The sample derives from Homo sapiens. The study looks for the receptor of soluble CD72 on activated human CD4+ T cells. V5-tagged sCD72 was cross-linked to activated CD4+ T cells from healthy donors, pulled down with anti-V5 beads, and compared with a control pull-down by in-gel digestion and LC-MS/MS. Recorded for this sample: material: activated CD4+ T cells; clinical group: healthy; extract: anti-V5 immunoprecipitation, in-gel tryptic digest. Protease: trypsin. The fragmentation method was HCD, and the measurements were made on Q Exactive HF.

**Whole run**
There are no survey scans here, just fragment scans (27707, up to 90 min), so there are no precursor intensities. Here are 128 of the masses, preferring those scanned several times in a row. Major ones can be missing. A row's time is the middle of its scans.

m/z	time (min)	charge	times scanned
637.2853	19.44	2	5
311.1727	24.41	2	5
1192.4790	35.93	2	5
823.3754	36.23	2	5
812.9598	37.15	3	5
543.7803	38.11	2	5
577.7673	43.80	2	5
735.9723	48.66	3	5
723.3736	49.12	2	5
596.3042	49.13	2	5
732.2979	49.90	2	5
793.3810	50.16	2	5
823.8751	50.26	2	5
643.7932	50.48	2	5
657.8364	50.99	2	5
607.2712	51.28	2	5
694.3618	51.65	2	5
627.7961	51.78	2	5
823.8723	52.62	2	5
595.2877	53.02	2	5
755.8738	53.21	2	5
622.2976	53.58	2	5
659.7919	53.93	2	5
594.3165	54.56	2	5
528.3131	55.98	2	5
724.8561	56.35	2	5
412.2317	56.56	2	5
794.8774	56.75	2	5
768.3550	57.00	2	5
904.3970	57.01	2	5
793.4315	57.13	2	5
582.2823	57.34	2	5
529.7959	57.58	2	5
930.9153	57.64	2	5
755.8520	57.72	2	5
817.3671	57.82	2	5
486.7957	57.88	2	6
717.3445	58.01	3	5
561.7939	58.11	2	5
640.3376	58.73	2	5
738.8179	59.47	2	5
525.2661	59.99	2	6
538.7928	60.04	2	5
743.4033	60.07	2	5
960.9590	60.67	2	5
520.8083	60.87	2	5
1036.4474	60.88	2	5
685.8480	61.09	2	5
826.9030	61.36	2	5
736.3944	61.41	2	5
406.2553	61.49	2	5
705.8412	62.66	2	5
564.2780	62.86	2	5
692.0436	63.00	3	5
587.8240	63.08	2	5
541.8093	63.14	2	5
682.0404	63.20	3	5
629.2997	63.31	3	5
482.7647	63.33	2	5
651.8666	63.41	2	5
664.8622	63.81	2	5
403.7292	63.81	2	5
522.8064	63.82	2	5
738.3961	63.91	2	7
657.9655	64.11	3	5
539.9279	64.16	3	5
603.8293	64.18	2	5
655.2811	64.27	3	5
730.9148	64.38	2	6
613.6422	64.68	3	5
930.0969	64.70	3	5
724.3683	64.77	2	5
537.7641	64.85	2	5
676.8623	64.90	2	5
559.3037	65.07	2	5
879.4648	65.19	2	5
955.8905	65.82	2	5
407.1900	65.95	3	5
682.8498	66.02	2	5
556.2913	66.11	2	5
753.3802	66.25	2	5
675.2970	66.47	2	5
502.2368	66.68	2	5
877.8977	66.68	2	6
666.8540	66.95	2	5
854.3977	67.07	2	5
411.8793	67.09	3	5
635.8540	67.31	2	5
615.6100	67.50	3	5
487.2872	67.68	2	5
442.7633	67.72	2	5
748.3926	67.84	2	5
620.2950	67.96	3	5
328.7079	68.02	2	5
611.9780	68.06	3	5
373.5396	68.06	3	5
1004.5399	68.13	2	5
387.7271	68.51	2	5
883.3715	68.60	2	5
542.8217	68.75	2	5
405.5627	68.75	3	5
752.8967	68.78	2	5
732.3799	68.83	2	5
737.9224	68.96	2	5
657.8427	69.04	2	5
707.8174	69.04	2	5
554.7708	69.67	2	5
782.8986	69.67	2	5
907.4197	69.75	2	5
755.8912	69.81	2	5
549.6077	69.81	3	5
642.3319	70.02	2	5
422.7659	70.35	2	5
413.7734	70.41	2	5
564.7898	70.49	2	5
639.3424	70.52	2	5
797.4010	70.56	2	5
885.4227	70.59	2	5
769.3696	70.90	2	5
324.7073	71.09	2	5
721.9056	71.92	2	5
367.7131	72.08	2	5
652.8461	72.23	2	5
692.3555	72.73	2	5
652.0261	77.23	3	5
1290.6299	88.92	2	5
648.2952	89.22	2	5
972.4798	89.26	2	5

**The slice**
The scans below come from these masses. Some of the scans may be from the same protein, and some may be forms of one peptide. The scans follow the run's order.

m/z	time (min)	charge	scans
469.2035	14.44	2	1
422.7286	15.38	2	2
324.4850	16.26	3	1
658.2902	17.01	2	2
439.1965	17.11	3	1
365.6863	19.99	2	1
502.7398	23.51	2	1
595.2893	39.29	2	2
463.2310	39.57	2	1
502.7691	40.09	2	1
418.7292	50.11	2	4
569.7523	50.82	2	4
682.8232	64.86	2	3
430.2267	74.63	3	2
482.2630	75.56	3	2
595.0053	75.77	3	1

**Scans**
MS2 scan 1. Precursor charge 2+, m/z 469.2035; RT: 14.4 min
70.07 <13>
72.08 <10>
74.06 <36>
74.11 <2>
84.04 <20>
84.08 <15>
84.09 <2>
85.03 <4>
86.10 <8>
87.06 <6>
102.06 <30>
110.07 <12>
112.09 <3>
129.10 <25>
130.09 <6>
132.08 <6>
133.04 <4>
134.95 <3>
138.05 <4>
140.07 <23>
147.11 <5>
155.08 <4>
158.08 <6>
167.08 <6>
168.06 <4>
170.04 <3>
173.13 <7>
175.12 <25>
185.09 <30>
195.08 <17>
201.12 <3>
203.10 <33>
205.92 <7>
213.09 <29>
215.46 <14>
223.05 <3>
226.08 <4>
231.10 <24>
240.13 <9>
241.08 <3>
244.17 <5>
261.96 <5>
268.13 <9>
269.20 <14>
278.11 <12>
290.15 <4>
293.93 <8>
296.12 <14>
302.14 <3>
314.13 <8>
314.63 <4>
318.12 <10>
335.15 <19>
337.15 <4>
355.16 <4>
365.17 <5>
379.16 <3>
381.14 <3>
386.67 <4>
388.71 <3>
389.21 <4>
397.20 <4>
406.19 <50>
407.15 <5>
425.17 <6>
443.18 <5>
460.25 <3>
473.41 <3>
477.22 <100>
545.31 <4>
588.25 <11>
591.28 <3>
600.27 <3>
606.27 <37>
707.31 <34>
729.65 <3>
Peak identities:
ion	m/z
y_1	175.12
y_2	335.15
y_3	406.19
y_4	477.22
y_5	606.27
y_6	707.31
b_2	231.10
y_2-17	318.12
y_5-18	588.25
b_2-18	213.09
b_3-18	314.13
b_4-18	443.18
a_1	102.06
a_2	203.10
internal TEA	302.14
immonium T	74.06
immonium E-18	84.04
immonium R-17	112.09
immonium C(cam)	133.04
Suggested sequence: ETTEAAC(cam)R, 0.99

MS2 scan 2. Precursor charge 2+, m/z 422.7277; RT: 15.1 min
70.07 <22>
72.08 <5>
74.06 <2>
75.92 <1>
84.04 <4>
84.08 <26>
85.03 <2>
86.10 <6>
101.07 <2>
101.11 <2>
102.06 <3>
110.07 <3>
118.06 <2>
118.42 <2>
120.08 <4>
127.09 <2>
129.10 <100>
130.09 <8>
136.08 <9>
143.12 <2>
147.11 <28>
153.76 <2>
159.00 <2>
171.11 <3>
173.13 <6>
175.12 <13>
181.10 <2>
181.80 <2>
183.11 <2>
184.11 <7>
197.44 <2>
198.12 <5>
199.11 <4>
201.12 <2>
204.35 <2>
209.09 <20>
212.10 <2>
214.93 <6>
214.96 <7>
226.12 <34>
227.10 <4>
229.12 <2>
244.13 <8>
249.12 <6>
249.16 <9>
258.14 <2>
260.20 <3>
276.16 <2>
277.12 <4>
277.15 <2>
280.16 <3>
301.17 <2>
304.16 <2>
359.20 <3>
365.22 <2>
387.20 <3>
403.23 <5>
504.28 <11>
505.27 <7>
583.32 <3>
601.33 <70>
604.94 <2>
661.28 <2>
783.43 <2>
Peak identities:
ion	m/z
y_1	175.12
y_2	304.16
y_3	403.23
y_4	504.28
y_5	601.33
y_5^2	301.17
y_6^2	365.22
b_2	244.13
y_5-18	583.32
b_2-18	226.12
b_2-17	227.10
immonium P	70.07
immonium V	72.08
immonium T	74.06
immonium E-18	84.04
immonium K-17	84.08
immonium K	101.11
immonium E	102.06
Suggested sequence: DKPTVER, 0.99

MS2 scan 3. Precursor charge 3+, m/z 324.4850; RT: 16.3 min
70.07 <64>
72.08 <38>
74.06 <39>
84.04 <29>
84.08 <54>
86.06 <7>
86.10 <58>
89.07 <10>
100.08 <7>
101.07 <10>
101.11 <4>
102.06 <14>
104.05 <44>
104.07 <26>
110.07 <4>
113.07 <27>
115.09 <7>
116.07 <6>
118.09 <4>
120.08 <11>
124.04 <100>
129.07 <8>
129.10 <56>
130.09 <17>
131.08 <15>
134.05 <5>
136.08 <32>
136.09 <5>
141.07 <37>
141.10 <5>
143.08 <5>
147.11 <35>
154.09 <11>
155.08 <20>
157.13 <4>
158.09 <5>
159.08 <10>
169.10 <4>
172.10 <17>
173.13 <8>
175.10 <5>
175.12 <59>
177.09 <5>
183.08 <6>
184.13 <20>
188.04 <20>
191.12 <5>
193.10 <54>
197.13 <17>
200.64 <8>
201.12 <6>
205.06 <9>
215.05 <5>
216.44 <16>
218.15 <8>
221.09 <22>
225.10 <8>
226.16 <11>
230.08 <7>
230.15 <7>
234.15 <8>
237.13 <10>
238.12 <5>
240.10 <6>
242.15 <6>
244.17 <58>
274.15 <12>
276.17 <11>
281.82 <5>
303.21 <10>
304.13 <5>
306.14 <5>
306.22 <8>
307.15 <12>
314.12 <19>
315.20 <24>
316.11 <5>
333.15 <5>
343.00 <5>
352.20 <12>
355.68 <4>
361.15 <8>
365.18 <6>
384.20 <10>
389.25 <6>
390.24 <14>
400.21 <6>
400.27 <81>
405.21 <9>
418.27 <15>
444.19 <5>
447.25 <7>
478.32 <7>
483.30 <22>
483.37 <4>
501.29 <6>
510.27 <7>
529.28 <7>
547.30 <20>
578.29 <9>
Peak identities:
ion	m/z
y_1	175.12
y_2	303.21
y_3	400.27
y_3^2	200.64
y_4	547.30
y_4^2	274.15
y_5^2	355.68
y_6^2	384.20
b_2	205.06
y_1-17	158.09
y_4-64	483.30
y_4-64^2	242.15
y_6-64^2	352.20
b_2-64	141.07
b_4-64	361.15
immonium P	70.07
immonium K-17	84.08
immonium K	101.11
immonium M	104.05
immonium Y	136.08
Suggested sequence: GM(ox)GYM(ox)PKR, 0.99

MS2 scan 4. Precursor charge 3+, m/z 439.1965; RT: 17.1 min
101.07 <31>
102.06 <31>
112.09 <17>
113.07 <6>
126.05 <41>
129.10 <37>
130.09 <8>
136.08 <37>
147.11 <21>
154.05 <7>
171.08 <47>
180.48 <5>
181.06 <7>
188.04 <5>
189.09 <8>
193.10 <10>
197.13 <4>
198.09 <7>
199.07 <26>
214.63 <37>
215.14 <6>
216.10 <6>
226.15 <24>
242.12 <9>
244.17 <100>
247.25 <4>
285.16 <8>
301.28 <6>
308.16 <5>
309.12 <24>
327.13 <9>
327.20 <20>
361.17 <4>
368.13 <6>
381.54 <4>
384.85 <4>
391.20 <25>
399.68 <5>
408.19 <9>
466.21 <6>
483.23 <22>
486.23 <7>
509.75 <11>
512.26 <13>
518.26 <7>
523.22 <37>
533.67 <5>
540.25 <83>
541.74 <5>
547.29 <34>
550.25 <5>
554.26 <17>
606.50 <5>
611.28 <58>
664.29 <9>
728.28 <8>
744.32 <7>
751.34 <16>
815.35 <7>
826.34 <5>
Peak identities:
ion	m/z
y_1	147.11
y_2	244.17
y_3	391.20
y_4	554.26
y_5	611.28
y_8^2	486.23
y_9^2	550.25
y_1-18	129.10
y_1-17	130.09
y_2-18	226.15
y_3-64	327.20
y_5-64	547.29
y_9-64^2	518.26
y_9-17^2	541.74
b_2-18	199.07
b_3-18	327.13
b_4-18	483.23
b_4-18^2	242.12
b_5-18	540.25
a_1	102.06
a_2	189.09
internal SQ-18	198.09
internal SQ	216.10
internal QR	285.16
internal M(ox)GY	368.13
immonium Q	101.07
immonium R-17	112.09
immonium Y	136.08
Suggested sequence: ESQRGM(ox)GYM(ox)PK, 0.99

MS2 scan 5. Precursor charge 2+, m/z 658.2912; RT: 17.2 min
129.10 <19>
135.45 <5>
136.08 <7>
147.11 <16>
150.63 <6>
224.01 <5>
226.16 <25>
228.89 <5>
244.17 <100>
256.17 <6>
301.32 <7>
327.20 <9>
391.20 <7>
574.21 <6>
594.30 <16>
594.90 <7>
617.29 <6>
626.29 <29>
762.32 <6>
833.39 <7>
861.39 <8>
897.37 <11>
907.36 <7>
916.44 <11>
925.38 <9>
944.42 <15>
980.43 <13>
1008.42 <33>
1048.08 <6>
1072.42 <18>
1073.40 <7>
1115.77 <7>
The same neutral mass as scan 4, in a different charge state and at about the same time. Shared peaks include scan 4's y_1, y_2 and y_3.
Peak identities:
ion	m/z
y_1	147.11
y_2	244.17
y_3	391.20
b_7	762.32
b_8	925.38
b_9	1072.42
y_1-18	129.10
y_2-18	226.16
y_3-64	327.20
b_8-18	907.36
b_9-64	1008.42
precursor-64^2	626.29
immonium Y	136.08
Suggested sequence: ESQRGM(ox)GYM(ox)PK, 0.90

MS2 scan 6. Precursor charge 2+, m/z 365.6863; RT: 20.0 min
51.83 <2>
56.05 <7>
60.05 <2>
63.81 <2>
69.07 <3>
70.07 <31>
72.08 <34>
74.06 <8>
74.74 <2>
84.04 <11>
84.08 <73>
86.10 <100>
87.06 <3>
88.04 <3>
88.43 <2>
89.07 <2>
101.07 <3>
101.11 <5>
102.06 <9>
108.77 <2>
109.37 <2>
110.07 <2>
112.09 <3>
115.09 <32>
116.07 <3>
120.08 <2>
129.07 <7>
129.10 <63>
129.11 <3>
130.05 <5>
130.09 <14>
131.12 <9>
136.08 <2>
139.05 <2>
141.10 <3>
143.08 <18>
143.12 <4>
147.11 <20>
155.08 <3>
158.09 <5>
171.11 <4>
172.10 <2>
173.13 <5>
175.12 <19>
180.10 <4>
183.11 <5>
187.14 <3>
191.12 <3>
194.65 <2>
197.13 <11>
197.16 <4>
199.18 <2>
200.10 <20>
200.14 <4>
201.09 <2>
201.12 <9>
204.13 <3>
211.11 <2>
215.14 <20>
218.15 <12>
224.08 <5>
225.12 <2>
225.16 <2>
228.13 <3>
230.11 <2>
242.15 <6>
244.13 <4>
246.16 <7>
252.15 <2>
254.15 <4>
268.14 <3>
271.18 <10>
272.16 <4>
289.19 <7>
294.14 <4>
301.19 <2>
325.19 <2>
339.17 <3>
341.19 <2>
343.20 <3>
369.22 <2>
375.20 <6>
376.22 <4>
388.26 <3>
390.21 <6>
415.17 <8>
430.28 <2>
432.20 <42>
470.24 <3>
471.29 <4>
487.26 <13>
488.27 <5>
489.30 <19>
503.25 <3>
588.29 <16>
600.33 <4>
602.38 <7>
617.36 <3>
Peak identities:
ion	m/z
y_1	175.12
y_3	432.20
y_5	588.29
b_2	143.08
b_3	200.10
y_1-17	158.09
y_3-17	415.17
a_2	115.09
internal AGV	228.13
internal GVP	254.15
immonium P	70.07
immonium V	72.08
immonium R-17	112.09
immonium R	129.11
Suggested sequence: AAGVPC(cam)R, 0.40

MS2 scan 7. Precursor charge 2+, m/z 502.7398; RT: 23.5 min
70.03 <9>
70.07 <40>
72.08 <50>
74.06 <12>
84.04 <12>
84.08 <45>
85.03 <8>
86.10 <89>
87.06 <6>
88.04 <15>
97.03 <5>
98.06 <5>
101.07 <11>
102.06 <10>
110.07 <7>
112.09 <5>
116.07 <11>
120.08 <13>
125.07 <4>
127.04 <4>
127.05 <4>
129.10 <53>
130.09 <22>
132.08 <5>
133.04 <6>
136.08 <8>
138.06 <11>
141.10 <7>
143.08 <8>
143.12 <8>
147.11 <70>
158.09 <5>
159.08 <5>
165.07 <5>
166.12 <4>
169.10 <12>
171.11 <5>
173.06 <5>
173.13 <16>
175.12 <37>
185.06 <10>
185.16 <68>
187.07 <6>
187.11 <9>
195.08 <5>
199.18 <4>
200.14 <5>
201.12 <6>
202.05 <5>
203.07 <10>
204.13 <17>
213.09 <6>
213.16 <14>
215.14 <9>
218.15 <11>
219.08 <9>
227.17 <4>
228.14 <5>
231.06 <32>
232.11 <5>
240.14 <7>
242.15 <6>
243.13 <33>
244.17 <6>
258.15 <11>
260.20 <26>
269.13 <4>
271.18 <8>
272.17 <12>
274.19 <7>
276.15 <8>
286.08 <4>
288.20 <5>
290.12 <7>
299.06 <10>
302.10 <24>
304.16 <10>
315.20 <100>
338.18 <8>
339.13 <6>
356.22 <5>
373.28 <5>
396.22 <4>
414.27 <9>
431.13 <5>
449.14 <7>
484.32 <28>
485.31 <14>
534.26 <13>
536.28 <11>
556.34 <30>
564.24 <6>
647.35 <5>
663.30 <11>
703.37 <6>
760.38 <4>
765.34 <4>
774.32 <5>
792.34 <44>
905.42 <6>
Peak identities:
ion	m/z
y_1	147.11
y_2	218.15
y_3	315.20
y_4	414.27
y_5	485.31
y_6	556.34
y_7	703.37
b_2	231.06
b_3	302.10
b_4	449.14
y_1-18	129.10
y_1-17	130.09
y_2-18	200.14
y_2-17	201.12
b_4-18	431.13
a_1	88.04
a_2	203.07
internal AAV	242.15
internal AM(ox)A	290.12
immonium P	70.07
immonium V	72.08
immonium K-17	84.08
Suggested sequence: DDAM(ox)AAVPAK, 0.99

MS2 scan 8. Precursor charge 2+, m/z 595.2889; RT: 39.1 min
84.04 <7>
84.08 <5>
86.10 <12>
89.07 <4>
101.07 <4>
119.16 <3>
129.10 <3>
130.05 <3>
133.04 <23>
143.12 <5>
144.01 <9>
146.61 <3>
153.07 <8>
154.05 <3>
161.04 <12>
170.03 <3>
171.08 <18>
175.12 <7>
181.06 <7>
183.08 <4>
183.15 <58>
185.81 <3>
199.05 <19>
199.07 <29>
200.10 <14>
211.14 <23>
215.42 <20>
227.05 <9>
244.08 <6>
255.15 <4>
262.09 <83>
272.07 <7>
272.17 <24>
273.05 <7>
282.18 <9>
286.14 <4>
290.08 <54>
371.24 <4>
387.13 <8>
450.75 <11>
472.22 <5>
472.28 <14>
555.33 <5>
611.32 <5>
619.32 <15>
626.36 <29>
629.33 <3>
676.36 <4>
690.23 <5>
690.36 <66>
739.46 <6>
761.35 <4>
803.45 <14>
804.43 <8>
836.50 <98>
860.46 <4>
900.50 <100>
Peak identities:
ion	m/z
y_1	175.12
y_2	272.17
y_3	371.24
y_4	472.28
y_5	619.32
y_6	690.36
y_7	803.45
y_8	900.50
y_8^2	450.75
b_2	290.08
b_3	387.13
y_2-17	255.15
y_5-64	555.33
y_6-64	626.36
y_8-64	836.50
b_2-18	272.07
a_1	133.04
a_2	262.09
internal PI-28	183.15
internal PI	211.14
internal PIA	282.18
immonium E-18	84.04
immonium L/I	86.10
Suggested sequence: C(cam)EPIAM(ox)TVPR, 0.99

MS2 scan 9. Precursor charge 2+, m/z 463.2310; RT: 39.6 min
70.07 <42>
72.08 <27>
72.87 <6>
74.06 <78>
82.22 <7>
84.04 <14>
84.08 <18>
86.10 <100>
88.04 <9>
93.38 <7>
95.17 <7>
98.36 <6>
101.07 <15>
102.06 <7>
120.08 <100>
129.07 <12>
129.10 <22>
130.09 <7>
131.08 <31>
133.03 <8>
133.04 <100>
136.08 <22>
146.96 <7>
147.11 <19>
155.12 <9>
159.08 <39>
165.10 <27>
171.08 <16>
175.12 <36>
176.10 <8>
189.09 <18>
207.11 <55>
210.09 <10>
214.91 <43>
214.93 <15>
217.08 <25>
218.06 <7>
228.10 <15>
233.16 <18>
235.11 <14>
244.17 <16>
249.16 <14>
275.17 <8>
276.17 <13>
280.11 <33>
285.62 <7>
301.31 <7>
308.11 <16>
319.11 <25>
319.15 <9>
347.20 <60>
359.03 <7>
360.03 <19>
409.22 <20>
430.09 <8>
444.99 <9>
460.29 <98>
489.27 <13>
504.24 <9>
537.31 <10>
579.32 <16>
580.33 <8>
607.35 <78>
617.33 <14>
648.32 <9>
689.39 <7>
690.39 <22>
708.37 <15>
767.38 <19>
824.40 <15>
Peak identities:
ion	m/z
y_1	175.12
y_2	276.17
y_3	347.20
y_4	460.29
y_5	607.35
y_6	767.38
y_7	824.40
b_2	159.08
b_3	319.11
a_1	74.06
a_2	131.08
internal GC(cam)	218.06
internal C(cam)F-28	280.11
internal C(cam)F	308.11
immonium L/I	86.10
immonium F	120.08
immonium C(cam)	133.04
Suggested sequence: TGC(cam)FIATR, 0.99

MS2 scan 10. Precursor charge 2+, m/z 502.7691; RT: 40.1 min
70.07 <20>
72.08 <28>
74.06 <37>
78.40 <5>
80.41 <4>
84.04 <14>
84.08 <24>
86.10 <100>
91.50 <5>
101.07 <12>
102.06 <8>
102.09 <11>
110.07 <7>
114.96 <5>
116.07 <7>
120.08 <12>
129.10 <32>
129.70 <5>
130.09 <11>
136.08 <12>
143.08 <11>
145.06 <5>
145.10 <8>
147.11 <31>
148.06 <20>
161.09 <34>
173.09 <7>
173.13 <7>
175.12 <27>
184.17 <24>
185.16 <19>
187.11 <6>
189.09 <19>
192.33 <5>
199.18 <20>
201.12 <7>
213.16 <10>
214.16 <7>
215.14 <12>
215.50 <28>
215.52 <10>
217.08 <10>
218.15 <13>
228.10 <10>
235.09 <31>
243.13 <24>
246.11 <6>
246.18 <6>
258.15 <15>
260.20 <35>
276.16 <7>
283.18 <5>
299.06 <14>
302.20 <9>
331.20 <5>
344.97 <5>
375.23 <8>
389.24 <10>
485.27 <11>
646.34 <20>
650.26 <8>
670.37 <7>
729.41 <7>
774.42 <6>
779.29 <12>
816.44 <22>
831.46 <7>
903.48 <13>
Peak identities:
ion	m/z
y_1	147.11
y_2	276.16
y_3	389.24
y_5	646.34
y_7	816.44
y_8	903.48
b_2	189.09
b_3	246.11
y_1-18	129.10
y_1-17	130.09
y_2-18	258.15
b_3-18	228.10
a_1	74.06
a_2	161.09
immonium E-18	84.04
immonium K-17	84.08
immonium L/I	86.10
immonium Q	101.07
immonium E	102.06
Suggested sequence: TSGIEQLEK, 0.90

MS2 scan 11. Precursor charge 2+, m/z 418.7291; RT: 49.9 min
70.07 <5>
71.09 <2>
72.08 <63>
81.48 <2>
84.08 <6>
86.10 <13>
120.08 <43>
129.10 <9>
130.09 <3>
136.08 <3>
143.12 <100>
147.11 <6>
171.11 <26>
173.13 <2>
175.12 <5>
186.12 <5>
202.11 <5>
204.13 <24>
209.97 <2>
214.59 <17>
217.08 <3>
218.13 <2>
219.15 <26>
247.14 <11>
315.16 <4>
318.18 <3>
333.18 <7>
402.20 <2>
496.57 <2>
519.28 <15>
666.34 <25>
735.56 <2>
Peak identities:
ion	m/z
y_1	147.11
y_2	204.13
y_3	333.18
y_5	519.28
y_6	666.34
b_2	171.11
b_3	318.18
y_1-18	129.10
y_1-17	130.09
y_2-18	186.12
y_3-18	315.16
y_4-18	402.20
a_2	143.12
internal SE	217.08
internal VF-28	219.15
internal VF	247.14
immonium V	72.08
immonium K-17	84.08
immonium F	120.08
Suggested sequence: AVFVSEGK, 0.99

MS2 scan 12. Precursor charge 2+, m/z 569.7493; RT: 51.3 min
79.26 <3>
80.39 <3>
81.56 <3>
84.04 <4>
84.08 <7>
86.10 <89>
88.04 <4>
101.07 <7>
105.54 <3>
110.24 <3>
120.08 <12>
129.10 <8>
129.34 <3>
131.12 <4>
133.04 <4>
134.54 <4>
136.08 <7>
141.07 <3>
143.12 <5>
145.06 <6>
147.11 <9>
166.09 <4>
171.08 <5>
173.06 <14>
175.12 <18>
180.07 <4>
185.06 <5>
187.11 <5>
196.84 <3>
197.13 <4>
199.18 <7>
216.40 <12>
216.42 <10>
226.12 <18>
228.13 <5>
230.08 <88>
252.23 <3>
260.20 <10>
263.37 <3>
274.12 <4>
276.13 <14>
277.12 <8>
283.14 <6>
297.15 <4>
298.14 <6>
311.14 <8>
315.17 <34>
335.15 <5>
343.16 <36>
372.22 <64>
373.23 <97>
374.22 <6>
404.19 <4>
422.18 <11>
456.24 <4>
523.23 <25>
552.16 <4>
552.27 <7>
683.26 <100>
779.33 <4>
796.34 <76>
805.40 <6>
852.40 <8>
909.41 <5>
Peak identities:
ion	m/z
y_1	175.12
y_2	335.15
y_3	422.18
y_4	523.23
y_5	683.26
y_6	796.34
b_2	173.06
b_3	230.08
b_4	343.16
b_5	456.24
a_1	88.04
a_2	145.06
a_4	315.17
internal GGL	228.13
internal IC(cam)	274.12
immonium L/I	86.10
immonium C(cam)	133.04
Suggested sequence: DGGLIC(cam)TSC(cam)R, 0.90

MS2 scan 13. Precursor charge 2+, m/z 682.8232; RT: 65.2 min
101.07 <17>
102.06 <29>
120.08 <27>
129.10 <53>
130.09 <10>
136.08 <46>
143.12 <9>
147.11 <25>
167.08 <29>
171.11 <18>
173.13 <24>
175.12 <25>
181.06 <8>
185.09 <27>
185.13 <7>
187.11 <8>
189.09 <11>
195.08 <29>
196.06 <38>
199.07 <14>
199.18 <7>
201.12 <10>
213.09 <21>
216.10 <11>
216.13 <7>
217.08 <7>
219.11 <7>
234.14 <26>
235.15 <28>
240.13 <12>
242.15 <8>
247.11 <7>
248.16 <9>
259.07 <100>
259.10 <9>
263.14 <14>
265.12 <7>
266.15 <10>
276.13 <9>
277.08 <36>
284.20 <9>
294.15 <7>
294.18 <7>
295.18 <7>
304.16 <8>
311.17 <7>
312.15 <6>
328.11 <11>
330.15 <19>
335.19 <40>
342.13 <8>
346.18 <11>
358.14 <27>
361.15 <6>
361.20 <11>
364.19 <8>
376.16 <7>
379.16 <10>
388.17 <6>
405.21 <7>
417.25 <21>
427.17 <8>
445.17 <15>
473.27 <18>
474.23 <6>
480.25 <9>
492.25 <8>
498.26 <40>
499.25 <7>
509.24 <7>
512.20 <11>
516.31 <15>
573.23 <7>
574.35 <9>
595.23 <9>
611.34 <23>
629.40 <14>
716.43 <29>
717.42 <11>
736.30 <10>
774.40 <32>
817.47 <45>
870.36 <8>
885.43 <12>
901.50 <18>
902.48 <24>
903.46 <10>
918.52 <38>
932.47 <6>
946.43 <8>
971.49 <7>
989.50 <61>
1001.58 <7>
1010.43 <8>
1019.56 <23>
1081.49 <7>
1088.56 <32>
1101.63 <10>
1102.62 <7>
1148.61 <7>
Peak identities:
ion	m/z
y_1	147.11
y_2	234.14
y_3	335.19
y_4	498.26
y_5	611.34
y_6	774.40
y_8	989.50
y_9	1088.56
b_2	277.08
b_3	376.16
y_1-18	129.10
y_1-17	130.09
y_2-18	216.13
y_4-18	480.25
y_7-17	885.43
y_8-18	971.49
b_2-64	213.09
b_2-18	259.07
b_3-64	312.15
b_3-18	358.14
b_4-18	445.17
b_5-18	573.23
b_6-18	736.30
a_1	102.06
internal SQY-18	361.15
internal SQY	379.16
internal QYL	405.21
internal SQYL	492.25
immonium Q	101.07
immonium Y	136.08
Suggested sequence: EM(ox)VSQYLYTSK, 0.99

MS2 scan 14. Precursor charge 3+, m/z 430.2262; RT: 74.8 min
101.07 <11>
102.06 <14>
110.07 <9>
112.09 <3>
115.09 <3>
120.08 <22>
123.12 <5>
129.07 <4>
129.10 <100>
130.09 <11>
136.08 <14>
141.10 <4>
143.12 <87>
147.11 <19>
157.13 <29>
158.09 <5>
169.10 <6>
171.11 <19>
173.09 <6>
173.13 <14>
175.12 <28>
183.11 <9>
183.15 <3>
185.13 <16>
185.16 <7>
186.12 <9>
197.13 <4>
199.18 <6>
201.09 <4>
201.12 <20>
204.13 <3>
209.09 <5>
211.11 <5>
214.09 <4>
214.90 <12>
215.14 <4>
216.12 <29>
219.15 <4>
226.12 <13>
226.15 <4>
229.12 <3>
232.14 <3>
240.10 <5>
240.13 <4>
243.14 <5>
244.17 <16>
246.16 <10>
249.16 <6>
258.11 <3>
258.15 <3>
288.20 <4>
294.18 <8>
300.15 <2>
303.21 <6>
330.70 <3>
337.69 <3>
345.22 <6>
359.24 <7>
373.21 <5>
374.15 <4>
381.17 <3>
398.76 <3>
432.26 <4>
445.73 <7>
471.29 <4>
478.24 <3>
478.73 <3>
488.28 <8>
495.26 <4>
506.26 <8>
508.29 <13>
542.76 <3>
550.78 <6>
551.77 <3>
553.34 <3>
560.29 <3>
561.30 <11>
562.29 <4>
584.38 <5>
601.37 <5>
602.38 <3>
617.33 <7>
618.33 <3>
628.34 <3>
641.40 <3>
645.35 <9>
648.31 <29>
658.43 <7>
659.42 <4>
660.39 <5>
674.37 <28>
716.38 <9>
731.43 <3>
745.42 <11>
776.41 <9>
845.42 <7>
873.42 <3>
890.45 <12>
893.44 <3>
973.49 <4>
Peak identities:
ion	m/z
y_1	175.12
y_2	246.16
y_3	359.24
y_4	488.28
y_5	648.31
y_6	776.41
y_7	890.45
y_7^2	445.73
y_8^2	495.26
b_2	171.11
b_3	300.15
y_1-17	158.09
y_7-17	873.42
y_9-18^2	550.78
a_2	143.12
immonium E	102.06
immonium R-17	112.09
Suggested sequence: GLEVNKC(cam)EIAR, 0.99

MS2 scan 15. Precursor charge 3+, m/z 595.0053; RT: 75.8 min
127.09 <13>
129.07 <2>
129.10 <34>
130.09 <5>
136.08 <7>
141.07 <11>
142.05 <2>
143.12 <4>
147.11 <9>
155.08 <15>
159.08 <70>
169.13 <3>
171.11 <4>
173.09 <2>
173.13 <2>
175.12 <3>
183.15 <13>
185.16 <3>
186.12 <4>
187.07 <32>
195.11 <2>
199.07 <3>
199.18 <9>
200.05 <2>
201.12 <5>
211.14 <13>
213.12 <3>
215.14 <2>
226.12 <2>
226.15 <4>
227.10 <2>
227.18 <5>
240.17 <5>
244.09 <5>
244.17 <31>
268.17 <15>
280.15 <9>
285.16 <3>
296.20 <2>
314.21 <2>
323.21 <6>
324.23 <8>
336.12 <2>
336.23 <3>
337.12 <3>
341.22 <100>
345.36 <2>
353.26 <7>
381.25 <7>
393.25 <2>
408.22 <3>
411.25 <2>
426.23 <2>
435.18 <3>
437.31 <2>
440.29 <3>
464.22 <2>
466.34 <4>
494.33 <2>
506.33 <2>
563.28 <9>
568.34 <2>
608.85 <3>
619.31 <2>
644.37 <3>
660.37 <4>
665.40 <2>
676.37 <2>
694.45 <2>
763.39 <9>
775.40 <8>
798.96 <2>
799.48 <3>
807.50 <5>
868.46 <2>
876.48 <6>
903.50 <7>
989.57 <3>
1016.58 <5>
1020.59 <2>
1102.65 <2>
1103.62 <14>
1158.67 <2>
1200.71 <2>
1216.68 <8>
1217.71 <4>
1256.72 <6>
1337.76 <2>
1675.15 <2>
Peak identities:
ion	m/z
y_1	147.11
y_2	244.17
y_3	341.22
y_3^2	171.11
y_4	440.29
y_6	660.37
y_7	775.40
y_8	903.50
y_9	1016.58
y_10	1103.62
y_11^2	608.85
y_12^2	665.40
b_2	187.07
b_3	244.09
y_1-18	129.10
y_1-17	130.09
y_2-18	226.15
y_3-18	323.21
a_2	159.08
internal GP-28	127.09
internal AG	129.07
internal GP	155.08
internal IS-28	173.13
internal PL-28	183.15
internal PP	195.11
internal LL-28	199.18
internal IS	201.12
internal PL	211.14
internal AGP	226.12
internal LL	227.18
internal GPL	268.17
internal LIS-18	296.20
internal LIS	314.21
internal PLL	324.23
internal DGY	336.12
internal GPLL	381.25
internal PLLI	437.31
internal KDGY	464.22
immonium Y	136.08
Suggested sequence: DAGPLLISLKDGYVPPK, 0.99

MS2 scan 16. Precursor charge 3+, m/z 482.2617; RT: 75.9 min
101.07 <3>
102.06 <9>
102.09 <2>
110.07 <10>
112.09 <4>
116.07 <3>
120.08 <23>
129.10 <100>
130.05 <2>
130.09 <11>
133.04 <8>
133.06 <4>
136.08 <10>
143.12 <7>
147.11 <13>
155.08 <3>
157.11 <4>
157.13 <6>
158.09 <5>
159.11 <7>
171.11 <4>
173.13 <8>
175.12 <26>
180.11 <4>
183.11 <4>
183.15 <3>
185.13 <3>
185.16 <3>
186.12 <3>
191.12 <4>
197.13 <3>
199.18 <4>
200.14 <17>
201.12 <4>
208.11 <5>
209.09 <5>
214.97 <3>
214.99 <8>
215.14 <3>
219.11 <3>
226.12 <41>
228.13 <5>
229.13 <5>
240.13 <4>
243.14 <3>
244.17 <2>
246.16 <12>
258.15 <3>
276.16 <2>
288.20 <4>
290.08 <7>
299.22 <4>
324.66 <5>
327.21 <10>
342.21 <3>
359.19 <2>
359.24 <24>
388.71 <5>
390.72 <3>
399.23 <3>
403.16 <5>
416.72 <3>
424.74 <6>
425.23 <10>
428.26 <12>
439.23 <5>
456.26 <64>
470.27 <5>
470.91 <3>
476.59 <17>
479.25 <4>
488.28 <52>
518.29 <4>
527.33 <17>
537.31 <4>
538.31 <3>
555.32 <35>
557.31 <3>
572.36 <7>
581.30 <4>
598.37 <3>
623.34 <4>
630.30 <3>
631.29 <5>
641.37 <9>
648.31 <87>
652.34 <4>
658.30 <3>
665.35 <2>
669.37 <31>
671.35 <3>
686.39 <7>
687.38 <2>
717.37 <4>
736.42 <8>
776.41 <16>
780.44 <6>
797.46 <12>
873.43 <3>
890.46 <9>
Relative to scan 14, the neutral mass is about 156.11 Da heavier. Recurring here: scan 14's y_1, y_2, y_3, y_4, y_5, y_6 and y_7. Shifted by that mass: scan 14's b_2 to 327.21 (b_3 here), b_3 to 456.26 (b_4 here).
Peak identities:
ion	m/z
y_1	175.12
y_2	246.16
y_3	359.24
y_4	488.28
y_5	648.31
y_5^2	324.66
y_6	776.41
y_6^2	388.71
y_7	890.46
b_3	327.21
b_4	456.26
b_5	555.32
b_6	669.37
b_7	797.46
b_7^2	399.23
b_8^2	479.25
y_1-18	157.11
y_1-17	158.09
y_2-17	229.13
y_3-17	342.21
y_4-18	470.27
y_5-18	630.30
y_5-17	631.29
y_7-17	873.43
b_4-17	439.23
b_5-18	537.31
b_6-17	652.34
b_7-17	780.44
b_7-17^2	390.72
a_3	299.22
a_4	428.26
a_5	527.33
a_6	641.37
precursor-17^3	476.59
internal GL-28	143.12
internal IA-28	157.13
internal GL	171.11
internal IA	185.13
internal NK	243.14
internal C(cam)E	290.08
internal C(cam)EI	403.16
immonium E	102.06
immonium R-17	112.09
immonium C(cam)	133.04
Suggested sequence: RGLEVNKC(cam)EIAR, 0.99

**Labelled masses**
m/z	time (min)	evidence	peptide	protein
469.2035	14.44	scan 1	ETTEAAC(cam)R	GSTK1
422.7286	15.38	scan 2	DKPTVER	CYTH1
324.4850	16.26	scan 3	GM(ox)GYM(ox)PKR	CORO1A (or a close relative)
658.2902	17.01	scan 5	ESQRGM(ox)GYM(ox)PK	CORO1A
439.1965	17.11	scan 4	ESQRGM(ox)GYM(ox)PK	CORO1A
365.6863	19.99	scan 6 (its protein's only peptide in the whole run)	AAGVPC(cam)R (only a guess)	PNKP, if the peptide is right (rests on one peptide)
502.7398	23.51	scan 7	DDAM(ox)AAVPAK	DIAPH1
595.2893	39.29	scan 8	C(cam)EPIAM(ox)TVPR	CORO1A
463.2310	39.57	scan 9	TGC(cam)FIATR	PTPN7
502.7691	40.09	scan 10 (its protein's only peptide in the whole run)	TSGIEQLEK	SULT1B1 (rests on one peptide)
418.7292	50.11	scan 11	AVFVSEGK	CORO1A
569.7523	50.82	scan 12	DGGLIC(cam)TSC(cam)R	CORO1A
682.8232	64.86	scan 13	EM(ox)VSQYLYTSK	DIAPH1
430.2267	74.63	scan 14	GLEVNKC(cam)EIAR	CORO1A
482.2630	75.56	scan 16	RGLEVNKC(cam)EIAR	CORO1A
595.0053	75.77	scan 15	DAGPLLISLKDGYVPPK	CORO1A

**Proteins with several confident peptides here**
- Scans 3, 4, 5, 8, 11, 12, 14, 15 and 16: 8 peptides of Coronin-1A (CORO1A, P31146). These scans cover residues 187-196, 226-233, 314-336, 345-354 and 384-400 of its 461 residues. 1 of the peptides could also come from a close relative.
- Scans 7 and 13: 2 peptides of Protein diaphanous homolog 1 (DIAPH1, O60610). These scans cover residues 123-133 and 1240-1249 of its 1272 residues.